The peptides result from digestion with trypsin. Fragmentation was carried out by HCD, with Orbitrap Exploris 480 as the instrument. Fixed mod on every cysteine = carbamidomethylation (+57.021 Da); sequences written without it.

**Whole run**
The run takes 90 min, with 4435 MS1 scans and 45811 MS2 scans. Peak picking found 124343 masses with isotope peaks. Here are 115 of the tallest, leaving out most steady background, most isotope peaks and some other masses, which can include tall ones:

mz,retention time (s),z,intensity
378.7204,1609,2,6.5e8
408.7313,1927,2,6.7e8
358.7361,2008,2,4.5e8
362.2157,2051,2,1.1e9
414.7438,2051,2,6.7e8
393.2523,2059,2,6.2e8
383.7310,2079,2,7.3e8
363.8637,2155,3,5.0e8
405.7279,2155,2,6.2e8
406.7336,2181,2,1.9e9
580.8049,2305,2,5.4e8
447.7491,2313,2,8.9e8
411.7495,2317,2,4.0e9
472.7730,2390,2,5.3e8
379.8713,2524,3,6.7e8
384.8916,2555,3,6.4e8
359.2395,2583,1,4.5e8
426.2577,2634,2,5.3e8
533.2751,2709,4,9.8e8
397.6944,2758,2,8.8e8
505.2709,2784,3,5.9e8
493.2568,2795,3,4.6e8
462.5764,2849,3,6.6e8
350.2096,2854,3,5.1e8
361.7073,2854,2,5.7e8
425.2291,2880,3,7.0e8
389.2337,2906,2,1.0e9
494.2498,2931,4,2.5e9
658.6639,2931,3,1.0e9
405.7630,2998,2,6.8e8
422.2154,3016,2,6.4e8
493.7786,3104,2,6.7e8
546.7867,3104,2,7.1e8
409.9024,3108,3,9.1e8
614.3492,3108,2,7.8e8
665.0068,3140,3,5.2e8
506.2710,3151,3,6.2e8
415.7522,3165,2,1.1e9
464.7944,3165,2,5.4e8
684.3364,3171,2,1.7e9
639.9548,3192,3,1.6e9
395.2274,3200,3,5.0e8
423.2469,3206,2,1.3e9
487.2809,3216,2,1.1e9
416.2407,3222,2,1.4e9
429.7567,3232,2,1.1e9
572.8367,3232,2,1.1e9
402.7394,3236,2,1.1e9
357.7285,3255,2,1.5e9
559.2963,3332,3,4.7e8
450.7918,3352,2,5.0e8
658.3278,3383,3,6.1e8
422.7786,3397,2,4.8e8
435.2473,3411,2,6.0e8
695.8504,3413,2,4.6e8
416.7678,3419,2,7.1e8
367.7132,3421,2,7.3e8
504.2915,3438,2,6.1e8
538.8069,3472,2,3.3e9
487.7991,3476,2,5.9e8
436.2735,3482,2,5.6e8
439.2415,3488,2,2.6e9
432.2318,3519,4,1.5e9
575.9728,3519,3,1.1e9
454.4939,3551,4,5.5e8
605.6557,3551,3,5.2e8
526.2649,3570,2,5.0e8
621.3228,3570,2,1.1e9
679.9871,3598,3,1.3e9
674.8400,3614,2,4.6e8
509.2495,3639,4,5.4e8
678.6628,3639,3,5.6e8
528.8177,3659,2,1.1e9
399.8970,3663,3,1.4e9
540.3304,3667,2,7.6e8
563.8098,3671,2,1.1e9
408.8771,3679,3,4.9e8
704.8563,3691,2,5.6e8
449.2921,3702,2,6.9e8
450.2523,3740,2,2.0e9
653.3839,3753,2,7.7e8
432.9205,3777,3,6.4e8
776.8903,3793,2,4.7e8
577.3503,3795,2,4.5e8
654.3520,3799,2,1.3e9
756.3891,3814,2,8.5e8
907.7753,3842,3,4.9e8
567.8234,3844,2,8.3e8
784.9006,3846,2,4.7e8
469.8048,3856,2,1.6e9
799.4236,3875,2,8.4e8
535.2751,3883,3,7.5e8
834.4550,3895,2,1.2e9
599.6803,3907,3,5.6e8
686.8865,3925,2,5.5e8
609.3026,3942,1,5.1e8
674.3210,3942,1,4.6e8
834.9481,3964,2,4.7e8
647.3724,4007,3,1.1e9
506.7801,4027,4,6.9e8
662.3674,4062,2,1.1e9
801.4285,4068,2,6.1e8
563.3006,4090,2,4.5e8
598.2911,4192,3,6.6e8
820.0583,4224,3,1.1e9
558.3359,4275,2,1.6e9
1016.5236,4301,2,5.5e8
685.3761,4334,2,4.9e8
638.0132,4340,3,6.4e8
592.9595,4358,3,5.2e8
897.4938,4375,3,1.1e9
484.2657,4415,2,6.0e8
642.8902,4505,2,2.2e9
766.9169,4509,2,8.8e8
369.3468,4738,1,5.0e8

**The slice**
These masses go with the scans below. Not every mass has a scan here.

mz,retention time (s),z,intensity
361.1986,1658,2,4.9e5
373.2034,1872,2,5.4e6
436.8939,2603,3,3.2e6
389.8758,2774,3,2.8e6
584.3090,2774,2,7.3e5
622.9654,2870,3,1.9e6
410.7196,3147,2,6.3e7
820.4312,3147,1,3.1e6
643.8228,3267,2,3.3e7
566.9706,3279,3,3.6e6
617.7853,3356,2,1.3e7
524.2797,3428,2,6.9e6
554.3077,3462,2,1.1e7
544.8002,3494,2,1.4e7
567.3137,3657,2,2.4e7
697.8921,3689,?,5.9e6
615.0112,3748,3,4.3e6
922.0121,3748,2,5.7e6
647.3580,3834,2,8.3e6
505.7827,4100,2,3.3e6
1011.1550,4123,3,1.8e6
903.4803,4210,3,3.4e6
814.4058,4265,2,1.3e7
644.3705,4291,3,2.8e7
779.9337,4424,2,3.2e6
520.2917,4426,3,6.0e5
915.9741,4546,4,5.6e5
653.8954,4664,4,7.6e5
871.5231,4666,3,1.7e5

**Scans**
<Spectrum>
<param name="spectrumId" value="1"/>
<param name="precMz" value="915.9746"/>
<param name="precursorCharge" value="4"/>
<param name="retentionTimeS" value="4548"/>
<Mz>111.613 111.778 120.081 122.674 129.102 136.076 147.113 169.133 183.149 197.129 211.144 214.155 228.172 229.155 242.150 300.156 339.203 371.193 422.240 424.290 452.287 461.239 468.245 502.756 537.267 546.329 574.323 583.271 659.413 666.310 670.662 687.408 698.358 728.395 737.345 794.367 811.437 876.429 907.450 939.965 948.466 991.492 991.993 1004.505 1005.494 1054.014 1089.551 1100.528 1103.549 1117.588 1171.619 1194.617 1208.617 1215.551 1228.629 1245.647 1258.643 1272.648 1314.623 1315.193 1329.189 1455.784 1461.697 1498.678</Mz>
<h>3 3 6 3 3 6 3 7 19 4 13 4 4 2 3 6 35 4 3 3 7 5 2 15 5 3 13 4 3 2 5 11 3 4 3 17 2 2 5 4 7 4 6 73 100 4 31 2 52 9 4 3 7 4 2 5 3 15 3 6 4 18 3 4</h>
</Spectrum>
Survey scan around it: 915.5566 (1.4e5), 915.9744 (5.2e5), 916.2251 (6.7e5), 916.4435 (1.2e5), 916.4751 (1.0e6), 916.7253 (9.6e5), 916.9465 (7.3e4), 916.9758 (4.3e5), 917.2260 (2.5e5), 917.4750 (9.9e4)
Possible identities:
1. MGADFFRGVSMIADRLGANPVPIQIPIGAEDQFK: 0.90
Peak identities: 120.081 [F immonium]; 129.102 [y1-H2O]; 147.113 [y1]; 169.133 [int(PV-CO)]; 183.149 [int(PI-CO)]; 197.129 [int(PV)]; 211.144 [int(PI)]; 214.155 [int(IQ-CO)]; 242.150 [int(IQ)]; 300.156 [int(IAD)]; 339.203 [int(PIQ)]; 371.193 [int(IGAE)]; 422.240 [y3]; 452.287 [int(PIQI)]; 468.245 [int(PIGAE)]; 502.756 [y9(2+)]; 537.267 [y4]; 583.271 [int(PIGAED)]; 666.310 [y5]; 670.662 [b19(3+)]; 728.395 [y13(2+)]; 737.345 [y6]; 794.367 [y7]; 907.450 [y8]; 948.466 [b18(2+)]; 1004.505 [y9]; 1005.494 [b19(2+)]; 1054.014 [b20(2+)]; 1103.549 [b21(2+)]; 1117.588 [y10]; 1208.617 [b23(2+)]; 1228.629 [y11-NH3]; 1245.647 [y11]; 1272.648 [b24(2+)]; 1329.189 [b25(2+)]; 1455.784 [y13]; 1498.678 [b14]

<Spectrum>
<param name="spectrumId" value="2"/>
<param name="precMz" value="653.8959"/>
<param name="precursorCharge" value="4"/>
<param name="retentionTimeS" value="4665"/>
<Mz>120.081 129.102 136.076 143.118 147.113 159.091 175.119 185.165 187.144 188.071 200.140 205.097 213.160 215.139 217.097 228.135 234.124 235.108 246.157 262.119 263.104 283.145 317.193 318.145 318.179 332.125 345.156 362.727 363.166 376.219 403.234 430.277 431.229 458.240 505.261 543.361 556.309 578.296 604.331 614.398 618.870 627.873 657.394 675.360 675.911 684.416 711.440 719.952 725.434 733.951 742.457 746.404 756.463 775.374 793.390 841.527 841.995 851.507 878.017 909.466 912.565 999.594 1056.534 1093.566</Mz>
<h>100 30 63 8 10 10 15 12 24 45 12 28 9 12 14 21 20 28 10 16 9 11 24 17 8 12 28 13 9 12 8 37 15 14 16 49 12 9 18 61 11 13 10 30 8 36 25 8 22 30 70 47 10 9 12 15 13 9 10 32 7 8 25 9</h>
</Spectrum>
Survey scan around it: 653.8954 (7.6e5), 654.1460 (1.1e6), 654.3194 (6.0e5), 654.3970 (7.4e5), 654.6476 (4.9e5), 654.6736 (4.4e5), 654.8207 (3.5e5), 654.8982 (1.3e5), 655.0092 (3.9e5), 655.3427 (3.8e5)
Possible identities:
1. VLKAEGIKTNVTLVFSAVQALLAAR: 0.99
Peak identities: 120.081 [F immonium]; 175.119 [y1]; 185.165 [a2]; 187.144 [int(TL-CO)]; 200.140 [int(KA)]; 213.160 [b2]; 215.139 [int(TL)]; 217.097 [int(FS-H2O)]; 228.135 [int(VQ)]; 235.108 [int(FS)]; 246.157 [y2]; 317.193 [y3]; 430.277 [y4]; 543.361 [y5]; 614.398 [y6]; 618.870 [b12-H2O(2+)]; 627.873 [b12(2+)]; 684.416 [b13(2+)]; 711.440 [b7]; 725.434 [y7-NH3]; 733.951 [b14(2+)]; 742.457 [y7]; 841.527 [y8]; 841.995 [b16-H2O(2+)]; 912.565 [y9]; 999.594 [y10]
Apparently also in the isolation window: NFTIPGYIFYAAVESAAK (3+), giving 147.113 [y1]; 262.119 [b2]; 363.166 [b3]; 376.219 [y4]; 505.261 [y5]; 604.331 [y6]; 746.404 [y8]; 793.390 [b7]; 909.466 [y9]; 1056.534 [y10]

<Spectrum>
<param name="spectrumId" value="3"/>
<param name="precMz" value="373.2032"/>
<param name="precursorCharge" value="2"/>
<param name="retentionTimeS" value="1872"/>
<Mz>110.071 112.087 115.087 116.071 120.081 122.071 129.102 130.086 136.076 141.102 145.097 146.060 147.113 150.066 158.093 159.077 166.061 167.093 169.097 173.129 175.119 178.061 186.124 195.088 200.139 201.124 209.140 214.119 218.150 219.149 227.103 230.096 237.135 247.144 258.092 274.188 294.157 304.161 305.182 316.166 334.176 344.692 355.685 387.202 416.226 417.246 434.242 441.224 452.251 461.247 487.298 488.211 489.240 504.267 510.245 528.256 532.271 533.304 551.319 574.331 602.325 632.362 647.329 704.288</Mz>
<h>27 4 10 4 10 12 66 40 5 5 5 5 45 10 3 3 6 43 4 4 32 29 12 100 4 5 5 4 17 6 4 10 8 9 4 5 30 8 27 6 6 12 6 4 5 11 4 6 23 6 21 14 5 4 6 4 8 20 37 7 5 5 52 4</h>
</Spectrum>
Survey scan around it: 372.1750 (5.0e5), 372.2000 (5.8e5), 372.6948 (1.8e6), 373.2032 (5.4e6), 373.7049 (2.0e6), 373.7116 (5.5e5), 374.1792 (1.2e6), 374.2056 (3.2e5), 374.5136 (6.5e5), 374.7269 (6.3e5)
Possible identities:
1. GHVFSAK: 0.99
Peak identities: 110.071 [H immonium]; 120.081 [F immonium]; 129.102 [y1-H2O]; 130.086 [y1-NH3]; 147.113 [y1]; 159.077 [int(SA)]; 167.093 [a2]; 195.088 [b2]; 200.139 [y2-H2O]; 201.124 [y2-NH3]; 209.140 [int(HV-CO)]; 218.150 [y2]; 219.149 [int(VF-CO)]; 237.135 [int(HV)]; 247.144 [int(VF)]; 294.157 [b3]; 305.182 [y3]; 316.166 [int(VFS-H2O)]; 334.176 [int(VFS)]; 344.692 [y6(2+)]; 434.242 [y4-H2O]; 441.224 [b4]; 452.251 [y4]; 510.245 [b5-H2O]; 528.256 [b5]; 533.304 [y5-H2O]; 551.319 [y5]

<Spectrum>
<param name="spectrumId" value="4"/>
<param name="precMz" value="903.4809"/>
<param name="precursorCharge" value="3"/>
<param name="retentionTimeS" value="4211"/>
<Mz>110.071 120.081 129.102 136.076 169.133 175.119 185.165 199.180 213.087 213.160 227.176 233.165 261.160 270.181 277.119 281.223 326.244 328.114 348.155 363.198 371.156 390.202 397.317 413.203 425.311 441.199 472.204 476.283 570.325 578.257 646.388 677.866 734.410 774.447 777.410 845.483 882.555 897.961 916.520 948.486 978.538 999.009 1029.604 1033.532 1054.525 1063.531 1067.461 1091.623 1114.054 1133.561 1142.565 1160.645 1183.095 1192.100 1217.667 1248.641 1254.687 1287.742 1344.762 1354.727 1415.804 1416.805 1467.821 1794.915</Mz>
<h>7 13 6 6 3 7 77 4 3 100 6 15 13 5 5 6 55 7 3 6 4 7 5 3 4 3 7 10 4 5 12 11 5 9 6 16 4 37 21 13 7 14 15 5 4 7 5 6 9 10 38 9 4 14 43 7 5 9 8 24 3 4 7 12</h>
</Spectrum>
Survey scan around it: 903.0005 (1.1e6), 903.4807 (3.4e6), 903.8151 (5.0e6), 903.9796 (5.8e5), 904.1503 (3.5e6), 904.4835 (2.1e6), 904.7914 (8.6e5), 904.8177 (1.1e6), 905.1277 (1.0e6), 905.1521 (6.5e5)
Possible identities:
1. VILVGTETTPDDIHGMLAAQGILTSR: 0.99
Peak identities: 110.071 [H immonium]; 175.119 [y1]; 185.165 [a2]; 199.180 [int(IL-CO)]; 213.087 [int(PD)]; 213.160 [b2]; 227.176 [int(IL)]; 270.181 [int(LVG)]; 326.244 [b3]; 328.114 [int(PDD)]; 363.198 [y3]; 397.317 [a4]; 425.311 [b4]; 441.199 [int(PDDI)]; 476.283 [y4]; 578.257 [int(PDDIH)]; 646.388 [y6]; 677.866 [y13(2+)]; 734.410 [y14(2+)]; 774.447 [y7]; 845.483 [y8]; 897.961 [y17(2+)]; 916.520 [y9]; 948.486 [y18(2+)]; 999.009 [y19(2+)]; 1029.604 [y10]; 1054.525 [y20-H2O(2+)]; 1063.531 [y20(2+)]; 1114.054 [y21(2+)]; 1133.561 [y22-H2O(2+)]; 1142.565 [y22(2+)]; 1160.645 [y11]; 1183.095 [y23-H2O(2+)]; 1192.100 [y23(2+)]; 1217.667 [y12]; 1248.641 [y24(2+)]; 1467.821 [y14]; 1794.915 [y17]

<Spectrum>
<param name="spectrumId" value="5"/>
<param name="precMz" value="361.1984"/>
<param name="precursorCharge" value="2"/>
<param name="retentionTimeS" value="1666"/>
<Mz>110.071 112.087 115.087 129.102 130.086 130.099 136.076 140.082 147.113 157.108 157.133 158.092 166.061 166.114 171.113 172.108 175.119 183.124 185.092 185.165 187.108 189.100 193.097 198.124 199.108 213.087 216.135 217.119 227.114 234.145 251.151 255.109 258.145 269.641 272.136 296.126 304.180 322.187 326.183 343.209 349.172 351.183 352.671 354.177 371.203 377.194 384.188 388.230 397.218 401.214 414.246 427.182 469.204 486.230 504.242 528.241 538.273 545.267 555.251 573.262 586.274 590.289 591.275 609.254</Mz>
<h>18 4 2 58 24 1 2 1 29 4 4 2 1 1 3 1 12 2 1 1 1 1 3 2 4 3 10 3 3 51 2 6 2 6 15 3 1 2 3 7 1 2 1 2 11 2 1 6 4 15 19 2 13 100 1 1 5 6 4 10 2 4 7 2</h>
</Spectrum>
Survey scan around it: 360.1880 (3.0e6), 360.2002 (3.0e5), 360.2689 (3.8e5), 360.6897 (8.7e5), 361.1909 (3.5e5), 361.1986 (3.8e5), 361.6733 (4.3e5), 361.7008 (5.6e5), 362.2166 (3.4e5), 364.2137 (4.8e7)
Possible identities: unknown

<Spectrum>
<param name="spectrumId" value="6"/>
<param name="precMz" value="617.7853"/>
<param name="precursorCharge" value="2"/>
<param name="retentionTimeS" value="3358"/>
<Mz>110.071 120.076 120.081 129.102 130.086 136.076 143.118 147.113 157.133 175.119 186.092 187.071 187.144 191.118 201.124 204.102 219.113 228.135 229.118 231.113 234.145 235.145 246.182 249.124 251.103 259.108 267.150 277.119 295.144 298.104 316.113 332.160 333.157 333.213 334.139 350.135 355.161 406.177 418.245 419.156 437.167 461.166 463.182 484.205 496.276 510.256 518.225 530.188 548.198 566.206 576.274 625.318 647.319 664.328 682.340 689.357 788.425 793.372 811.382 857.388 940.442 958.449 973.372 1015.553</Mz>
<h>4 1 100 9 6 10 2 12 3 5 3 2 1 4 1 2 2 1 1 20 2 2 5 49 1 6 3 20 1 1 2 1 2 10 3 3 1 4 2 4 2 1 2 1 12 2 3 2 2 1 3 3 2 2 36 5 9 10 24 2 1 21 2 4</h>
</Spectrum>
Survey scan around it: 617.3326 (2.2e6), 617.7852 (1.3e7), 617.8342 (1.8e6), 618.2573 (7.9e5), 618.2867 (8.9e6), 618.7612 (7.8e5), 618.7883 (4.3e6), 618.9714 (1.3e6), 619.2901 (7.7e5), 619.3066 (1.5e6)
Possible identities:
1. EFFEGEYSVK: 0.99
Peak identities: 120.081 [F immonium]; 129.102 [y1-H2O]; 130.086 [y1-NH3]; 136.076 [Y immonium]; 147.113 [y1]; 187.071 [int(EG)]; 246.182 [y2]; 249.124 [a2]; 251.103 [int(YS)]; 259.108 [b2-H2O]; 267.150 [int(FF-CO)]; 277.119 [b2]; 295.144 [int(FF)]; 298.104 [int(EGE-H2O)]; 316.113 [int(EGE)]; 333.157 [y6-NH3(2+)]; 333.213 [y3]; 334.139 [int(FEG)]; 350.135 [int(GEY)]; 406.177 [b3-H2O]; 437.167 [int(GEYS)]; 463.182 [int(FEGE)]; 496.276 [y4]; 625.318 [y5]; 664.328 [y6-H2O]; 682.340 [y6]; 793.372 [y7-H2O]; 811.382 [y7]; 940.442 [y8-H2O]; 958.449 [y8]

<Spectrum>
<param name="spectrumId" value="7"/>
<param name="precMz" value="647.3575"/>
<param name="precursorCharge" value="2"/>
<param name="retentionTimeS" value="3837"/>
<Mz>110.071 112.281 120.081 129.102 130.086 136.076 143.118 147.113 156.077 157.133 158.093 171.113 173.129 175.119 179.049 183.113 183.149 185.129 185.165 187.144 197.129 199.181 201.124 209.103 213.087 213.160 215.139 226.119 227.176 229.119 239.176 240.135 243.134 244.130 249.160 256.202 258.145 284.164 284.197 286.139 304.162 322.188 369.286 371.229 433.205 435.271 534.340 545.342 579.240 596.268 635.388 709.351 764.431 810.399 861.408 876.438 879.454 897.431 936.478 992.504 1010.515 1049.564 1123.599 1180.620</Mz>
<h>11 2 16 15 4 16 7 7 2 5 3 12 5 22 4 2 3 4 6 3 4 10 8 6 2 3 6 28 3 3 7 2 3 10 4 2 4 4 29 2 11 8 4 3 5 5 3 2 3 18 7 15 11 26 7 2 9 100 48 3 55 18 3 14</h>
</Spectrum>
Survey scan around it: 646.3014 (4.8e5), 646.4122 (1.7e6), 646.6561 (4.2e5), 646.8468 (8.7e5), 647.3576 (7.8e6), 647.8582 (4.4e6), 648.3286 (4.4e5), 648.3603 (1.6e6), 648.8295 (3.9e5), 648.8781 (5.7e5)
Possible identities:
1. LGIISTLYEER: 0.99
Peak identities: 136.076 [Y immonium]; 143.118 [a2]; 158.093 [y1-NH3]; 171.113 [b2]; 173.129 [int(IS-CO)]; 175.119 [y1]; 183.113 [int(IS-H2O)]; 187.144 [int(TL-CO)]; 197.129 [int(TL-H2O)]; 199.181 [int(II-CO)]; 201.124 [int(IS)]; 215.139 [int(TL)]; 227.176 [int(II)]; 256.202 [a3]; 284.197 [b3]; 304.162 [y2]; 371.229 [int(GIIS)]; 433.205 [y3]; 579.240 [y4-NH3]; 596.268 [y4]; 709.351 [y5]; 810.399 [y6]; 897.431 [y7]; 992.504 [y8-H2O]; 1010.515 [y8]; 1123.599 [y9]; 1180.620 [y10]

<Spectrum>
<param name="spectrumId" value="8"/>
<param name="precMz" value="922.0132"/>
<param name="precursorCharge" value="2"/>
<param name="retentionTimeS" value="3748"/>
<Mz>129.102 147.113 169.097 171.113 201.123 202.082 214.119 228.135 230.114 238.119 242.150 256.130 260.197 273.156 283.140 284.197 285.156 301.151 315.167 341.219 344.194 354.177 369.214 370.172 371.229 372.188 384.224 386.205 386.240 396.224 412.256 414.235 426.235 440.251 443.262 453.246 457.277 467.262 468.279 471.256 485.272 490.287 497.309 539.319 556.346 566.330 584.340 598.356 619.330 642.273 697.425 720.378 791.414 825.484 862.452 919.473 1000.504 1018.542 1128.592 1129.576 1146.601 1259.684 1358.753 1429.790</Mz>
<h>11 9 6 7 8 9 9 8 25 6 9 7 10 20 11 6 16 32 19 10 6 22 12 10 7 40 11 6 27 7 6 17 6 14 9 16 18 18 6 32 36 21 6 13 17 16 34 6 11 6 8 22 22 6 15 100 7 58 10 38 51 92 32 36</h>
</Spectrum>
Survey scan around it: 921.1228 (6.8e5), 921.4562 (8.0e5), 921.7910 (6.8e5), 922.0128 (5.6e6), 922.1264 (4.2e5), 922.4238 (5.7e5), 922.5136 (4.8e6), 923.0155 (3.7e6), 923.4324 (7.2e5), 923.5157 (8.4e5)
Possible identities:
1. LSGGVAVIQVGAATETELK: 0.99
Peak identities: 129.102 [y1-H2O]; 147.113 [y1]; 171.113 [int(VA)]; 201.123 [b2]; 202.082 [int(SGG)]; 214.119 [int(GGV)]; 228.135 [int(QV)]; 242.150 [int(IQ)]; 260.197 [y2]; 284.197 [int(AVI)]; 285.156 [int(QVG)]; 301.151 [int(SGGV)]; 315.167 [b4]; 341.219 [int(VIQ)]; 371.229 [y3-H2O]; 386.240 [a5]; 396.224 [b5-H2O]; 412.256 [int(AVIQ)]; 414.235 [b5]; 457.277 [a6]; 467.262 [b6-H2O]; 485.272 [b6]; 490.287 [y4]; 556.346 [a7]; 566.330 [b7-H2O]; 584.340 [b7]; 619.330 [y5]; 697.425 [b8]; 720.378 [y6]; 791.414 [y7]; 825.484 [b9]; 862.452 [y8]; 919.473 [y9]; 1018.542 [y10]; 1128.592 [y11-H2O]; 1129.576 [y11-NH3]; 1146.601 [y11]; 1259.684 [y12]; 1358.753 [y13]; 1429.790 [y14]

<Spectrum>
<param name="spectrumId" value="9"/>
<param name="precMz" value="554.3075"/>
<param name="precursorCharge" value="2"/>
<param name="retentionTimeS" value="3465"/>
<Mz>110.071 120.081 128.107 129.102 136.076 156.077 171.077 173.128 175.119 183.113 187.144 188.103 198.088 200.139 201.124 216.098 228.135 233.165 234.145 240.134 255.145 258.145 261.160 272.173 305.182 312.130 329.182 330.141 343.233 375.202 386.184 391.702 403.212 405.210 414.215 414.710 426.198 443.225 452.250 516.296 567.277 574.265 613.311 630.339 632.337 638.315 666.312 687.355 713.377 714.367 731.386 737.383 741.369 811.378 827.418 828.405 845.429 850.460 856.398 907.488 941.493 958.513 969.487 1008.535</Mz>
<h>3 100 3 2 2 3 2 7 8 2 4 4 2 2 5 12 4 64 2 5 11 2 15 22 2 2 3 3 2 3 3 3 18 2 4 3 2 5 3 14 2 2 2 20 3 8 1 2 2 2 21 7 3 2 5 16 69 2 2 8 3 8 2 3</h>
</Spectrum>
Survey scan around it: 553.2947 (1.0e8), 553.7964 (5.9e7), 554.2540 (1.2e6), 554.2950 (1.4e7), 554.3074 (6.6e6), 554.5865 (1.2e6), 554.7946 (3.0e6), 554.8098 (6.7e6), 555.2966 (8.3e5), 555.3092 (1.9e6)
Possible identities:
1. VTGLVADFASK: 0.99
Peak identities: 120.081 [F immonium]; 129.102 [y1-H2O]; 173.128 [a2]; 183.113 [b2-H2O]; 201.124 [b2]; 234.145 [y2]; 240.134 [b3-H2O]; 258.145 [b3]; 305.182 [y3]; 452.250 [y4]; 567.277 [y5]; 638.315 [y6]; 737.383 [y7]; 850.460 [y8]; 907.488 [y9]; 1008.535 [y10]
Apparently also in the isolation window: FLNTNIMPR (2+), giving 175.119 [y1]; 261.160 [b2]; 272.173 [y2]; 375.202 [b3]; 403.212 [y3]; 516.296 [y4]; 630.339 [y5]; 731.386 [y6]; 845.429 [y7]; 958.513 [y8]

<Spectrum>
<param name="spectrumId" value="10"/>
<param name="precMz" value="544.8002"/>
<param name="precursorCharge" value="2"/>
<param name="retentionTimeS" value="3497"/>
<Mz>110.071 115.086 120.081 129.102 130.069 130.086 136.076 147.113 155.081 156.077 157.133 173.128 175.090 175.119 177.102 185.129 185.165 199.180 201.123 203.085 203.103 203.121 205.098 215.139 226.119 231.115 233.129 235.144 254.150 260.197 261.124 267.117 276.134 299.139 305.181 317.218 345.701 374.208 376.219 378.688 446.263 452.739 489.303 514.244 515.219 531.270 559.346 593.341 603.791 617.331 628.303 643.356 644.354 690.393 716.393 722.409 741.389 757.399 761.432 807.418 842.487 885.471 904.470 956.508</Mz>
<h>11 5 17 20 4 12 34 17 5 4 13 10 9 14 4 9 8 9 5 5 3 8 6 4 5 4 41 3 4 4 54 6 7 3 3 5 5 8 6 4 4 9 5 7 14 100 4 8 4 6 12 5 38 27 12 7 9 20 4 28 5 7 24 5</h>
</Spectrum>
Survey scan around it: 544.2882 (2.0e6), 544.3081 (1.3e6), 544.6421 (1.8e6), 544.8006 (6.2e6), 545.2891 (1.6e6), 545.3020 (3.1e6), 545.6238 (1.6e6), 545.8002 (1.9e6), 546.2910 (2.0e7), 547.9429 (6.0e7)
Possible identities:
1. LAPYIPQMR: 0.99
Peak identities: 136.076 [Y immonium]; 157.133 [a2]; 175.119 [y1]; 185.129 [b2]; 374.208 [int(PYI)]; 452.739 [y7(2+)]; 514.244 [y4-NH3]; 531.270 [y4]; 644.354 [y5]; 807.418 [y6]; 904.470 [y7]

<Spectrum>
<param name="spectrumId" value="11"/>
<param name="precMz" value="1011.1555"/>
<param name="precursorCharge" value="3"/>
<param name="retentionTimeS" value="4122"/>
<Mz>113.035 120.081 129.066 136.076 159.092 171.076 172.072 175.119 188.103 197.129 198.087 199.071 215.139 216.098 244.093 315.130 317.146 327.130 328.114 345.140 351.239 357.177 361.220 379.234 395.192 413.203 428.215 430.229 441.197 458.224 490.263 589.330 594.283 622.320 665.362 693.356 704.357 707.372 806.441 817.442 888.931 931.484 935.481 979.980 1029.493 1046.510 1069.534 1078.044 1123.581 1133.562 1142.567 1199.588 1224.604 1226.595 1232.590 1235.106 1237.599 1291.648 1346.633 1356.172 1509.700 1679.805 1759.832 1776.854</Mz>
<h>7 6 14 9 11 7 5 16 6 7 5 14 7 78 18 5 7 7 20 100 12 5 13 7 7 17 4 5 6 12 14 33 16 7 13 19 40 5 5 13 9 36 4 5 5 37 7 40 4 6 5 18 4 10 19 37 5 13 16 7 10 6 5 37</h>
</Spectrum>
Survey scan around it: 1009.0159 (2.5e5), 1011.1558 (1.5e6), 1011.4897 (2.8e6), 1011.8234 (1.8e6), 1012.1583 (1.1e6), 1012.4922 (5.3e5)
Possible identities: not identified

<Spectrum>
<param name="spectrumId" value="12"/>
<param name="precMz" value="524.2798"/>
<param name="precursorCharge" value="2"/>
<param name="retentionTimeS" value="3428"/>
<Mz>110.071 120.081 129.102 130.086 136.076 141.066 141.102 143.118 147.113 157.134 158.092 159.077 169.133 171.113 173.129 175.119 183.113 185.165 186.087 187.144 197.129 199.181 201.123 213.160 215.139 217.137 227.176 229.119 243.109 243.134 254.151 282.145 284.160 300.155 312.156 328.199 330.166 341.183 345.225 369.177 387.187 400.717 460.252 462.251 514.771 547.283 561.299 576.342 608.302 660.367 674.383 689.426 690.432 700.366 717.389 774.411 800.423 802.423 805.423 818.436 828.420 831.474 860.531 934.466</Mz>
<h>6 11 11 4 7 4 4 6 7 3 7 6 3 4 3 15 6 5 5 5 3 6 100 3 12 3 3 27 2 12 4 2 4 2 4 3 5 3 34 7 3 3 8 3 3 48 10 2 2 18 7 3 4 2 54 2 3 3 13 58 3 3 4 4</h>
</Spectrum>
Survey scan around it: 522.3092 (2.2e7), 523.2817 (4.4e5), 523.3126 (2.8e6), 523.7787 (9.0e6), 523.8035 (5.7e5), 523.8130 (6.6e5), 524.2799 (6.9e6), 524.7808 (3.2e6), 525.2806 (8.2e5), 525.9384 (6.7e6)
Possible identities:
1. DLTGLSDGLR picked at isotope +1: 0.99
Peak identities: 141.066 [int(TG-H2O)]; 143.118 [int(GL-CO)]; 158.092 [y1-NH3]; 159.077 [int(TG)]; 171.113 [int(GL)]; 175.119 [y1]; 187.144 [int(LT-CO)]; 197.129 [int(LT-H2O)]; 201.123 [a2]; 215.139 [int(LT)]; 229.119 [b2]; 312.156 [b3-H2O]; 328.199 [y3-NH3]; 330.166 [b3]; 345.225 [y3]; 369.177 [b4-H2O]; 387.187 [b4]; 400.717 [y8-H2O(2+)]; 460.252 [y4]; 514.771 [parent-H2O(2+)]; 547.283 [y5]; 660.367 [y6]; 700.366 [y7-NH3]; 717.389 [y7]; 800.423 [y8-H2O]; 818.436 [y8]

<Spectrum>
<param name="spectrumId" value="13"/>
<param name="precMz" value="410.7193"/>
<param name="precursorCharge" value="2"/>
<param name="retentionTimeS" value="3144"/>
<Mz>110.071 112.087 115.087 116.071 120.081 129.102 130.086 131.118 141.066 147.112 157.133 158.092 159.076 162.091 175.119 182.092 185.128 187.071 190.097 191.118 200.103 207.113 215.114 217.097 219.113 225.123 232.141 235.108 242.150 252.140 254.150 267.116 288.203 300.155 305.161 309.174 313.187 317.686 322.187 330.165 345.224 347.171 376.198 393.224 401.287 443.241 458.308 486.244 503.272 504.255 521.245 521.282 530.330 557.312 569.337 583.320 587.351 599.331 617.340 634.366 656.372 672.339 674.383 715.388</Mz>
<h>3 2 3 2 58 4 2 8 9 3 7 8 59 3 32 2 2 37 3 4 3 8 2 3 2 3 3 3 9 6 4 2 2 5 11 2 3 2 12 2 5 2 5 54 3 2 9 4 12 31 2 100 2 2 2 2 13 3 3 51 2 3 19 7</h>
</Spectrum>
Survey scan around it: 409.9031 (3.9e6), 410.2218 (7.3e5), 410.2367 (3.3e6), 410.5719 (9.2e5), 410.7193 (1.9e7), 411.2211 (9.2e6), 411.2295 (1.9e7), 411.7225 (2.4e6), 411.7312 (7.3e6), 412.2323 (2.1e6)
Possible identities:
1. DALQAFR: 0.99
Peak identities: 112.087 [R-NH3 immonium]; 120.081 [F immonium]; 157.133 [int(AL-CO)]; 158.092 [y1-NH3]; 159.076 [a2]; 175.119 [y1]; 185.128 [int(AL)]; 187.071 [b2]; 191.118 [int(AF-CO)]; 200.103 [int(QA)]; 219.113 [int(AF)]; 242.150 [int(LQ)]; 300.155 [b3]; 305.161 [y2-NH3]; 309.174 [y5-NH3(2+)]; 313.187 [int(ALQ)]; 317.686 [y5(2+)]; 322.187 [y2]; 347.171 [int(QAF)]; 376.198 [y3-NH3]; 393.224 [y3]; 503.272 [y4-H2O]; 504.255 [y4-NH3]; 521.282 [y4]; 617.340 [y5-NH3]; 634.366 [y5]

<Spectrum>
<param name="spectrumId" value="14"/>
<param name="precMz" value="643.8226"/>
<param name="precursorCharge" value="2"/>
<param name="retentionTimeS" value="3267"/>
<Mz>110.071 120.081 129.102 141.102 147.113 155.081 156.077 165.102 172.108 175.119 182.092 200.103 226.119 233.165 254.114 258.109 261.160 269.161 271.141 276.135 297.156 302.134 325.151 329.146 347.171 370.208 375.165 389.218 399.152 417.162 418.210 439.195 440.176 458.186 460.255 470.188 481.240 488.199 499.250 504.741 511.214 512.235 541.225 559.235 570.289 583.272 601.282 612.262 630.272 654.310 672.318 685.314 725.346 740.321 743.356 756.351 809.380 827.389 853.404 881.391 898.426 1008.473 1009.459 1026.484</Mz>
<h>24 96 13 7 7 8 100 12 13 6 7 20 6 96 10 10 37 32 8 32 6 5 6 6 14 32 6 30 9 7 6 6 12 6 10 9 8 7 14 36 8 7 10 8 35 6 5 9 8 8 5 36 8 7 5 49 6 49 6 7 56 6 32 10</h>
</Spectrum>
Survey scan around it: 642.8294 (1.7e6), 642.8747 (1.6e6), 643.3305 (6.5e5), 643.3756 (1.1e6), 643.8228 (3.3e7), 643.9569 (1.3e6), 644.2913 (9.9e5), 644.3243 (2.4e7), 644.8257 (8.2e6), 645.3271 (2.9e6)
Possible identities:
1. LFQAAADAETLH: 0.99
Peak identities: 110.071 [H immonium]; 120.081 [F immonium]; 156.077 [y1]; 172.108 [int(QA-CO)]; 200.103 [int(QA)]; 233.165 [a2]; 258.109 [int(AAD)]; 261.160 [b2]; 269.161 [y2]; 271.141 [int(QAA)]; 276.135 [int(FQ)]; 302.134 [int(AET)]; 329.146 [int(AAAD)]; 347.171 [int(FQA)]; 370.208 [y3]; 389.218 [b3]; 417.162 [int(DAET)]; 418.210 [int(FQAA)]; 460.255 [b4]; 481.240 [y4-H2O]; 499.250 [y4]; 504.741 [y10-H2O(2+)]; 570.289 [y5]; 685.314 [y6]; 756.351 [y7]; 809.380 [y8-H2O]; 827.389 [y8]; 898.426 [y9]; 1008.473 [y10-H2O]; 1009.459 [y10-NH3]; 1026.484 [y10]

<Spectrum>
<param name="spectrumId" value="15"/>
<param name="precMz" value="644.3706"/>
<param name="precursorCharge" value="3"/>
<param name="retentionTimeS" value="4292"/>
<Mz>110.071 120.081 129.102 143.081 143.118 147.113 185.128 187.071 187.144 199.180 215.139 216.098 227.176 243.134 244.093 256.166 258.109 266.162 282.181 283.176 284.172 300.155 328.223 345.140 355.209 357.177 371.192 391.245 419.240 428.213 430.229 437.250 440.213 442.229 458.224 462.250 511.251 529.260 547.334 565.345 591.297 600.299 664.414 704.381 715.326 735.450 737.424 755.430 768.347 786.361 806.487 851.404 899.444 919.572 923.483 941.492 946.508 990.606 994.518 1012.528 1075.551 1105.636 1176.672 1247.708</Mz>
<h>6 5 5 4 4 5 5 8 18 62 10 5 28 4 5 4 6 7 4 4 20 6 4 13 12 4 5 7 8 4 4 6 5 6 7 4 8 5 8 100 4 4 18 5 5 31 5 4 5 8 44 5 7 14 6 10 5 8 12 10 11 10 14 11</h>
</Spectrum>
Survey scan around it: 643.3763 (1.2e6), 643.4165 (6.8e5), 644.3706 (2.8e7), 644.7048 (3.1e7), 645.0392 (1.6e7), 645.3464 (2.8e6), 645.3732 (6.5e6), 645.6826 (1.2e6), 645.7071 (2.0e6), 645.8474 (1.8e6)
Possible identities:
1. LLTGGELAADALAAVPLAHK: 0.99
Peak identities: 110.071 [H immonium]; 129.102 [y1-H2O]; 143.081 [int(AA)]; 147.113 [y1]; 185.128 [int(LA)]; 187.071 [int(GE)]; 187.144 [int(LT-CO)]; 199.180 [a2]; 215.139 [int(LT)]; 216.098 [int(TGG)]; 227.176 [b2]; 243.134 [int(EL)]; 244.093 [int(GGE)]; 256.166 [int(LAA)]; 258.109 [int(AAD)]; 266.162 [y2-H2O]; 282.181 [int(PLA)]; 283.176 [y5(2+)]; 284.172 [y2]; 300.155 [int(GEL)]; 328.223 [b3]; 345.140 [int(TGGE)]; 355.209 [y3]; 357.177 [int(GGEL)]; 371.192 [int(GELA)]; 419.240 [int(PLAH)]; 565.345 [y5]; 664.414 [y6]; 735.450 [y7]; 737.424 [b8-H2O]; 755.430 [b8]; 806.487 [y8]; 919.572 [y9]; 923.483 [b10-H2O]; 941.492 [b10]; 990.606 [y10]; 994.518 [b11-H2O]; 1012.528 [b11]; 1105.636 [y11]; 1176.672 [y12]; 1247.708 [y13]

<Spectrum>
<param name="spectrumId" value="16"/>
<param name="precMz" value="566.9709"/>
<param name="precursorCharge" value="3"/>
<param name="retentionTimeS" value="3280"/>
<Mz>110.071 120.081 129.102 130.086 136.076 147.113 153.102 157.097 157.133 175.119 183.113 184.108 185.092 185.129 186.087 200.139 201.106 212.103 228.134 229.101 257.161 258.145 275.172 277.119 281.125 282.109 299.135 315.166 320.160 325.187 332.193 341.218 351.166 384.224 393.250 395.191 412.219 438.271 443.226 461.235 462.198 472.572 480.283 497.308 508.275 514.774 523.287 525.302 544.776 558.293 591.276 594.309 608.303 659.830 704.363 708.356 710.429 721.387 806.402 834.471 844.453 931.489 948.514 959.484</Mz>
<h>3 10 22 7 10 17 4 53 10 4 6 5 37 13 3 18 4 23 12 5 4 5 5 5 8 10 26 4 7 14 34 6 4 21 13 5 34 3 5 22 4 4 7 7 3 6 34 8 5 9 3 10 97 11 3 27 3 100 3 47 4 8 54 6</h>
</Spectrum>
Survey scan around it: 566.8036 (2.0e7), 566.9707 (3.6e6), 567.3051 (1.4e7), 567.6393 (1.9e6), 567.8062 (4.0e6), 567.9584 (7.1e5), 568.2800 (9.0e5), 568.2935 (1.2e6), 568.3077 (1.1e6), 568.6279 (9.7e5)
Possible identities:
1. ALVPMVVEQTNRGER: 0.90
Peak identities: 157.133 [a2]; 175.119 [y1]; 185.129 [b2]; 472.572 [y12(3+)]; 544.776 [y9(2+)]; 594.309 [y10(2+)]; 659.830 [y11(2+)]; 708.356 [y12(2+)]; 710.429 [b7]
Apparently also in the isolation window: SPNLIFEGQK (2+), giving 147.113 [y1]; 185.092 [b2]; 275.172 [y2]; 299.135 [b3]; 332.193 [y3]; 412.219 [b4]; 461.235 [y4]; 525.302 [b5]; 608.303 [y5]; 721.387 [y6]; 834.471 [y7]; 948.514 [y8]

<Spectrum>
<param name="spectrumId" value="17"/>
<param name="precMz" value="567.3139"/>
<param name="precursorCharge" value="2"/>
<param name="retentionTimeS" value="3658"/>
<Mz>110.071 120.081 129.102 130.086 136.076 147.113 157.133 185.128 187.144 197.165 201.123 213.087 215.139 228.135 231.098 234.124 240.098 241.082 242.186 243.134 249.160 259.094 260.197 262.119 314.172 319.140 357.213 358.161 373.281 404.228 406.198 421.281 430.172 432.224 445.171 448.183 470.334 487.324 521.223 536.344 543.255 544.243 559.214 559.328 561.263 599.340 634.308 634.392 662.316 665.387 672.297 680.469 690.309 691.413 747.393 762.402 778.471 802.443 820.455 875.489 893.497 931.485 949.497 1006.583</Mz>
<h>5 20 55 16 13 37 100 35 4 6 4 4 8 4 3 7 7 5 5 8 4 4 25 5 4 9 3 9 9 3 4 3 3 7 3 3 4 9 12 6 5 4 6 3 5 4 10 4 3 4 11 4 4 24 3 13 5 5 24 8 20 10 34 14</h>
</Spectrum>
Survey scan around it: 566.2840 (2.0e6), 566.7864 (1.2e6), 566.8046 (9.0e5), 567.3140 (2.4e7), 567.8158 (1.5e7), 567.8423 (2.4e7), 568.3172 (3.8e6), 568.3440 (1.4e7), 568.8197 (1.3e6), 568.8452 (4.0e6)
Possible identities:
1. ALEEGFNLIK: 0.99
Peak identities: 120.081 [F immonium]; 129.102 [y1-H2O]; 130.086 [y1-NH3]; 147.113 [y1]; 157.133 [a2]; 185.128 [b2]; 215.139 [int(LE-CO)]; 228.135 [int(NL)]; 231.098 [int(EE-CO)]; 234.124 [int(FN-CO)]; 241.082 [int(EE-H2O)]; 243.134 [int(LE)]; 259.094 [int(EE)]; 260.197 [y2]; 262.119 [int(FN)]; 314.172 [b3]; 319.140 [int(GFN)]; 373.281 [y3]; 432.224 [int(GFNL)]; 448.183 [int(EGFN)]; 487.324 [y4]; 634.392 [y5]; 691.413 [y6]; 802.443 [y7-H2O]; 820.455 [y7]; 931.485 [y8-H2O]; 949.497 [y8]
Apparently also in the isolation window: KLDIEYILK (2+), giving 242.186 [b2]; 357.213 [b3]; 536.344 [y4]; 599.340 [b5]; 665.387 [y5]; 762.402 [b6]; 778.471 [y6]; 875.489 [b7]; 893.497 [y7]; 1006.583 [y8]

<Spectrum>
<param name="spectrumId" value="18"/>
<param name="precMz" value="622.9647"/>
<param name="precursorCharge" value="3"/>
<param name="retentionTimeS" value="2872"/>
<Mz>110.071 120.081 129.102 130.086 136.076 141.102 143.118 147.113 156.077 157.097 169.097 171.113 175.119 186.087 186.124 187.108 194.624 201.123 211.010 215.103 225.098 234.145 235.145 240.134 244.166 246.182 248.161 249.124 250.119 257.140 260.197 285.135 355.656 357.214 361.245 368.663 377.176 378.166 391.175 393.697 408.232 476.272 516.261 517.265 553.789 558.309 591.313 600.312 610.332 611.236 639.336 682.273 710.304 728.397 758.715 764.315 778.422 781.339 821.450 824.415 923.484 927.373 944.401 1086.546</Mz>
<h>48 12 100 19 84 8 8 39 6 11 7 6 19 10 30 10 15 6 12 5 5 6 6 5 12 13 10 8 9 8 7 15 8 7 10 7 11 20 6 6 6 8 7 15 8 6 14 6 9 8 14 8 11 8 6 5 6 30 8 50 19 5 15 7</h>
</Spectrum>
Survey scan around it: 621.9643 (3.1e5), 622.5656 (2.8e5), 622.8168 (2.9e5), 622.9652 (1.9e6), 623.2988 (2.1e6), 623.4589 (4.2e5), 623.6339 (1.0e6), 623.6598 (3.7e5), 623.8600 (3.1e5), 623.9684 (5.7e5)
Possible identities:
1. VACHNQAYVGQYDLTK: 0.99
Peak identities: 110.071 [H immonium]; 129.102 [y1-H2O]; 130.086 [y1-NH3]; 136.076 [Y immonium]; 143.118 [a2]; 147.113 [y1]; 157.097 [int(VG)]; 171.113 [b2]; 186.087 [int(GQ)]; 248.161 [y2]; 355.656 [b6(2+)]; 361.245 [y3]; 391.175 [b7(2+)]; 476.272 [y4]; 639.336 [y5]; 710.304 [b6]; 764.315 [b7-NH3]; 781.339 [b7]; 824.415 [y7]; 923.484 [y8]; 927.373 [b8-NH3]; 944.401 [b8]; 1086.546 [y9]

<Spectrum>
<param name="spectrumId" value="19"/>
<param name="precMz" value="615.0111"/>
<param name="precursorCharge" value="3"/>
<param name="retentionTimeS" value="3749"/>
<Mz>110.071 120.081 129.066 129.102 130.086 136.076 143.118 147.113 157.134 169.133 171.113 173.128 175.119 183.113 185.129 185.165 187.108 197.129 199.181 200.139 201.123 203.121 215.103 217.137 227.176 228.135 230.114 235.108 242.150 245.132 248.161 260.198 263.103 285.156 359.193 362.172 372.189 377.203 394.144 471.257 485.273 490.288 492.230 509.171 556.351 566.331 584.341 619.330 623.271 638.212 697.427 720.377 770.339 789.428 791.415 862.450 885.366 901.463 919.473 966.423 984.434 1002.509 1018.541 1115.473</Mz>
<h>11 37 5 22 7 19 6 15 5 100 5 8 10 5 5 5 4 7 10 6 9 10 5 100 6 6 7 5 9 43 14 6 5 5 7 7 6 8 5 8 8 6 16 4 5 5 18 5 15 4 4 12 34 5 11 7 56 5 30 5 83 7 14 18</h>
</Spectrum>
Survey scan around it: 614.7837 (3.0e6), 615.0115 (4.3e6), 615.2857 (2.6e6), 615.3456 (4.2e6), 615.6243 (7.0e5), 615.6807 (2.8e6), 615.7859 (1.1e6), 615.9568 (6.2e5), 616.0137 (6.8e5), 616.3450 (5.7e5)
Same neutral mass as scan 8, in a different charge state and at about the same time. Recurring here: that scan's y2, y4, y5, y6, y7, y8, y9 and y10.
Possible identities:
1. LSGGVAVIQVGAATETELK: 0.99
Peak identities: 129.102 [y1-H2O]; 130.086 [y1-NH3]; 147.113 [y1]; 173.128 [a2]; 183.113 [b2-H2O]; 201.123 [b2]; 260.198 [y2]; 485.273 [b6]; 490.288 [y4]; 566.331 [b7-H2O]; 584.341 [b7]; 619.330 [y5]; 697.427 [b8]; 720.377 [y6]; 791.415 [y7]; 862.450 [y8]; 901.463 [y9-H2O]; 919.473 [y9]; 1018.541 [y10]
Apparently also in the isolation window: LMVDFMDETK (2+), giving 245.132 [b2]; 248.161 [y2]; 377.203 [y3]; 492.230 [y4]; 623.271 [y5]; 770.339 [y6]; 885.366 [y7]; 984.434 [y8]; 1115.473 [y9]

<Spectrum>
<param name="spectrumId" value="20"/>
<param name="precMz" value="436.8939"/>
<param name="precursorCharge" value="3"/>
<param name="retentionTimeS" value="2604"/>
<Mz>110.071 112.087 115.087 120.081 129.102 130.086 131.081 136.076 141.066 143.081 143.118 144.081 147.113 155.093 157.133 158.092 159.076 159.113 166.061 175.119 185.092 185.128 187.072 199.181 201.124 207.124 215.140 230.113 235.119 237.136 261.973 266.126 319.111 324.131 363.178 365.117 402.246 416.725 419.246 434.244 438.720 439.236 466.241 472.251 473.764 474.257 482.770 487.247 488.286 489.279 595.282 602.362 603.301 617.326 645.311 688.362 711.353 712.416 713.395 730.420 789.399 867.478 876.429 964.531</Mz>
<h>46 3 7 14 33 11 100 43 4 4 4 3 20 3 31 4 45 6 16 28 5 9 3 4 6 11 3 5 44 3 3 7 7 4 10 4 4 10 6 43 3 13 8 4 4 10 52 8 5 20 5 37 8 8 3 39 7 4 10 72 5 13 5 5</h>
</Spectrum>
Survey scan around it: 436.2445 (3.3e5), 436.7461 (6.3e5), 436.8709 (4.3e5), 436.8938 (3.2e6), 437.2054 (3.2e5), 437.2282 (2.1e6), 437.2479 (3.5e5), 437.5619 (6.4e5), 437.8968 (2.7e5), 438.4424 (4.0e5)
Possible identities:
1. SAADPHQLSLNR: 0.99
Peak identities: 110.071 [H immonium]; 112.087 [R-NH3 immonium]; 115.087 [int(AA-CO)]; 131.081 [a2]; 141.066 [b2-H2O]; 143.081 [int(AA)]; 158.092 [y1-NH3]; 159.076 [b2]; 175.119 [y1]; 187.072 [int(AD)]; 201.124 [int(LS)]; 207.124 [int(PH-CO)]; 230.113 [b3]; 235.119 [int(PH)]; 266.126 [int(HQ)]; 363.178 [int(PHQ)]; 402.246 [y3]; 434.244 [y7(2+)]; 466.241 [int(HQLS)]; 472.251 [y4-NH3]; 473.764 [y8-H2O(2+)]; 474.257 [y8-NH3(2+)]; 482.770 [y8(2+)]; 489.279 [y4]; 602.362 [y5]; 712.416 [y6-H2O]; 713.395 [y6-NH3]; 730.420 [y6]; 867.478 [y7]; 964.531 [y8]

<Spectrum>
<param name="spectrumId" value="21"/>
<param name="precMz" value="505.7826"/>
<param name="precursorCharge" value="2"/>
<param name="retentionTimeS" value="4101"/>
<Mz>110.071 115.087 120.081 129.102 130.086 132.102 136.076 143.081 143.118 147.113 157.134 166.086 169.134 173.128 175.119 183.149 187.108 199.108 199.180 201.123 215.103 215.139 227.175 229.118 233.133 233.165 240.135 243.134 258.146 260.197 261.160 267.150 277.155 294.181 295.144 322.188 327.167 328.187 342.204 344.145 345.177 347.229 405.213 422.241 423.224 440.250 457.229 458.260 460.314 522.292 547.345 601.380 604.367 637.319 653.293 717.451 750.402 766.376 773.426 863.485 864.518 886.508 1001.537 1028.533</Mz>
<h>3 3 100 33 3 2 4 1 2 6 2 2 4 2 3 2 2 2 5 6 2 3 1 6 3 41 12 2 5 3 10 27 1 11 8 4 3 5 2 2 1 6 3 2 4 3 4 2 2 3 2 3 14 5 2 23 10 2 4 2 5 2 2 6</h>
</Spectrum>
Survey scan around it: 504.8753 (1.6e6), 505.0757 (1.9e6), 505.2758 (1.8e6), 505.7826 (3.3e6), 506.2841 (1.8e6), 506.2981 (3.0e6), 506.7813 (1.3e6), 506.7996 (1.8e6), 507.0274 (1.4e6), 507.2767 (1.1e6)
Possible identities:
1. FIIDVEKF: 0.98
Peak identities: 120.081 [F immonium]; 166.086 [y1]; 187.108 [int(DV-CO)]; 199.180 [int(II-CO)]; 201.123 [int(ID-CO)]; 215.103 [int(DV)]; 227.175 [int(II)]; 229.118 [int(ID)]; 233.165 [a2]; 240.135 [int(EK-H2O)]; 258.146 [int(EK)]; 261.160 [b2]; 277.155 [y2-NH3]; 294.181 [y2]; 328.187 [int(IDV)]; 342.204 [int(IID)]; 344.145 [int(DVE)]; 405.213 [y3-H2O]; 423.224 [y3]; 457.229 [int(IDVE)]; 522.292 [y4]; 637.319 [y5]; 750.402 [y6]; 863.485 [y7]

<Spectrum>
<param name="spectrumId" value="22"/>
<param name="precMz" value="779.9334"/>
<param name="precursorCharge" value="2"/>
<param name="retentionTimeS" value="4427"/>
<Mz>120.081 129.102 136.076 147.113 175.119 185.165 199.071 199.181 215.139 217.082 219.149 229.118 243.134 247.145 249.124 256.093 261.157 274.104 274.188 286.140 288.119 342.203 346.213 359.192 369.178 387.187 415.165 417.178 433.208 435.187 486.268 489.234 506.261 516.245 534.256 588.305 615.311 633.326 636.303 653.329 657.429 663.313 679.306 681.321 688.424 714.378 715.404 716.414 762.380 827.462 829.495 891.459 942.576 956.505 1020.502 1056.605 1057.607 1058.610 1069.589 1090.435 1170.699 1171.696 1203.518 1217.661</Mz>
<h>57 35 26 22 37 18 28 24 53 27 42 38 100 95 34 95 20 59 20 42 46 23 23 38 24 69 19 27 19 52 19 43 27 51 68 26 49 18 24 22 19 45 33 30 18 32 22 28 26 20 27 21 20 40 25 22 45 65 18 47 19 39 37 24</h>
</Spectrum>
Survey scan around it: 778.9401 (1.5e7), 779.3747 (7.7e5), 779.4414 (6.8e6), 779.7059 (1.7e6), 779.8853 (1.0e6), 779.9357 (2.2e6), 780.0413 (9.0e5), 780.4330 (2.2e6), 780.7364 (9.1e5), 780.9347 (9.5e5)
Possible identities:
1. IEVSEEAILDIISK: 0.90
Peak identities: 129.102 [y1-H2O]; 147.113 [y1]; 215.139 [a2]; 243.134 [b2]; 342.203 [b3]; 688.424 [y6]; 714.378 [y13-H2O(2+)]; 1217.661 [y11]

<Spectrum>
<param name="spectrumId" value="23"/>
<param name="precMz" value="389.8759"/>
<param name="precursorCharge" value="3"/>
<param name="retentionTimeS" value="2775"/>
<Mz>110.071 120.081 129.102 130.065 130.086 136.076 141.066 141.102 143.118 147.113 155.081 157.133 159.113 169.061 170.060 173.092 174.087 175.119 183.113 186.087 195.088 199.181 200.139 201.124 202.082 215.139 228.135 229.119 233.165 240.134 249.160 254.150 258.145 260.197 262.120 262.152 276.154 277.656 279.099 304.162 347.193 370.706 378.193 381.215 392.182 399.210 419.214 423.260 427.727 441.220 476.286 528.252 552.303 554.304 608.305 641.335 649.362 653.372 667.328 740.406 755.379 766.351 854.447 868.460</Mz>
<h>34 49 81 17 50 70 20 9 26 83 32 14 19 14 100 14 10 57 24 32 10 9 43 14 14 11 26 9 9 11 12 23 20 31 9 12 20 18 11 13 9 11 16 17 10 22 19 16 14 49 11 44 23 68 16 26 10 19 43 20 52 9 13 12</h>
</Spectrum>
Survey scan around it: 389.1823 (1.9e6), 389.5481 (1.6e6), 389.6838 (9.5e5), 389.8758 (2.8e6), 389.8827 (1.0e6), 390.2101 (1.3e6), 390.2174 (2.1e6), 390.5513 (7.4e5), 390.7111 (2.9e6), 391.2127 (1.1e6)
Possible identities:
1. EAINSVLHER: 0.99
Peak identities: 110.071 [H immonium]; 173.092 [a2]; 175.119 [y1]; 277.656 [y4(2+)]; 304.162 [y2]; 370.706 [y6(2+)]; 419.214 [y7-NH3(2+)]; 427.727 [y7(2+)]; 441.220 [y3]; 554.304 [y4]; 653.372 [y5]; 740.406 [y6]; 854.447 [y7]

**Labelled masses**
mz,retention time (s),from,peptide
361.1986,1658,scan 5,no label
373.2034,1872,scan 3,GHVFSAK
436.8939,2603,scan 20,SAADPHQLSLNR
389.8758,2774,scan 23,EAINSVLHER
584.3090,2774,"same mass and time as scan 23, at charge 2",EAINSVLHER
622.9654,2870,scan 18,VACHNQAYVGQYDLTK
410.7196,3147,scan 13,DALQAFR
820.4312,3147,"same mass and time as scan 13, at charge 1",DALQAFR
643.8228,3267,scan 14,LFQAAADAETLH
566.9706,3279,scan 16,ALVPMVVEQTNRGER
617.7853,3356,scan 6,EFFEGEYSVK
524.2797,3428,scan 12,DLTGLSDGLR picked at isotope +1
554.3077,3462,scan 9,VTGLVADFASK
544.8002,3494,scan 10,LAPYIPQMR
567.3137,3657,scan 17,ALEEGFNLIK
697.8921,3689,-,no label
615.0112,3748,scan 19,LSGGVAVIQVGAATETELK
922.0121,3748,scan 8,LSGGVAVIQVGAATETELK
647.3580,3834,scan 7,LGIISTLYEER
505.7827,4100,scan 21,FIIDVEKF
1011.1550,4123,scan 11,no label
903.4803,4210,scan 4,VILVGTETTPDDIHGMLAAQGILTSR
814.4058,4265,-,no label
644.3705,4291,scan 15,LLTGGELAADALAAVPLAHK
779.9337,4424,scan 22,IEVSEEAILDIISK
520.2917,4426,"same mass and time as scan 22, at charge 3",IEVSEEAILDIISK
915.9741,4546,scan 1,MGADFFRGVSMIADRLGANPVPIQIPIGAEDQFK
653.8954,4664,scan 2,VLKAEGIKTNVTLVFSAVQALLAAR
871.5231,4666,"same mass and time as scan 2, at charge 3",VLKAEGIKTNVTLVFSAVQALLAAR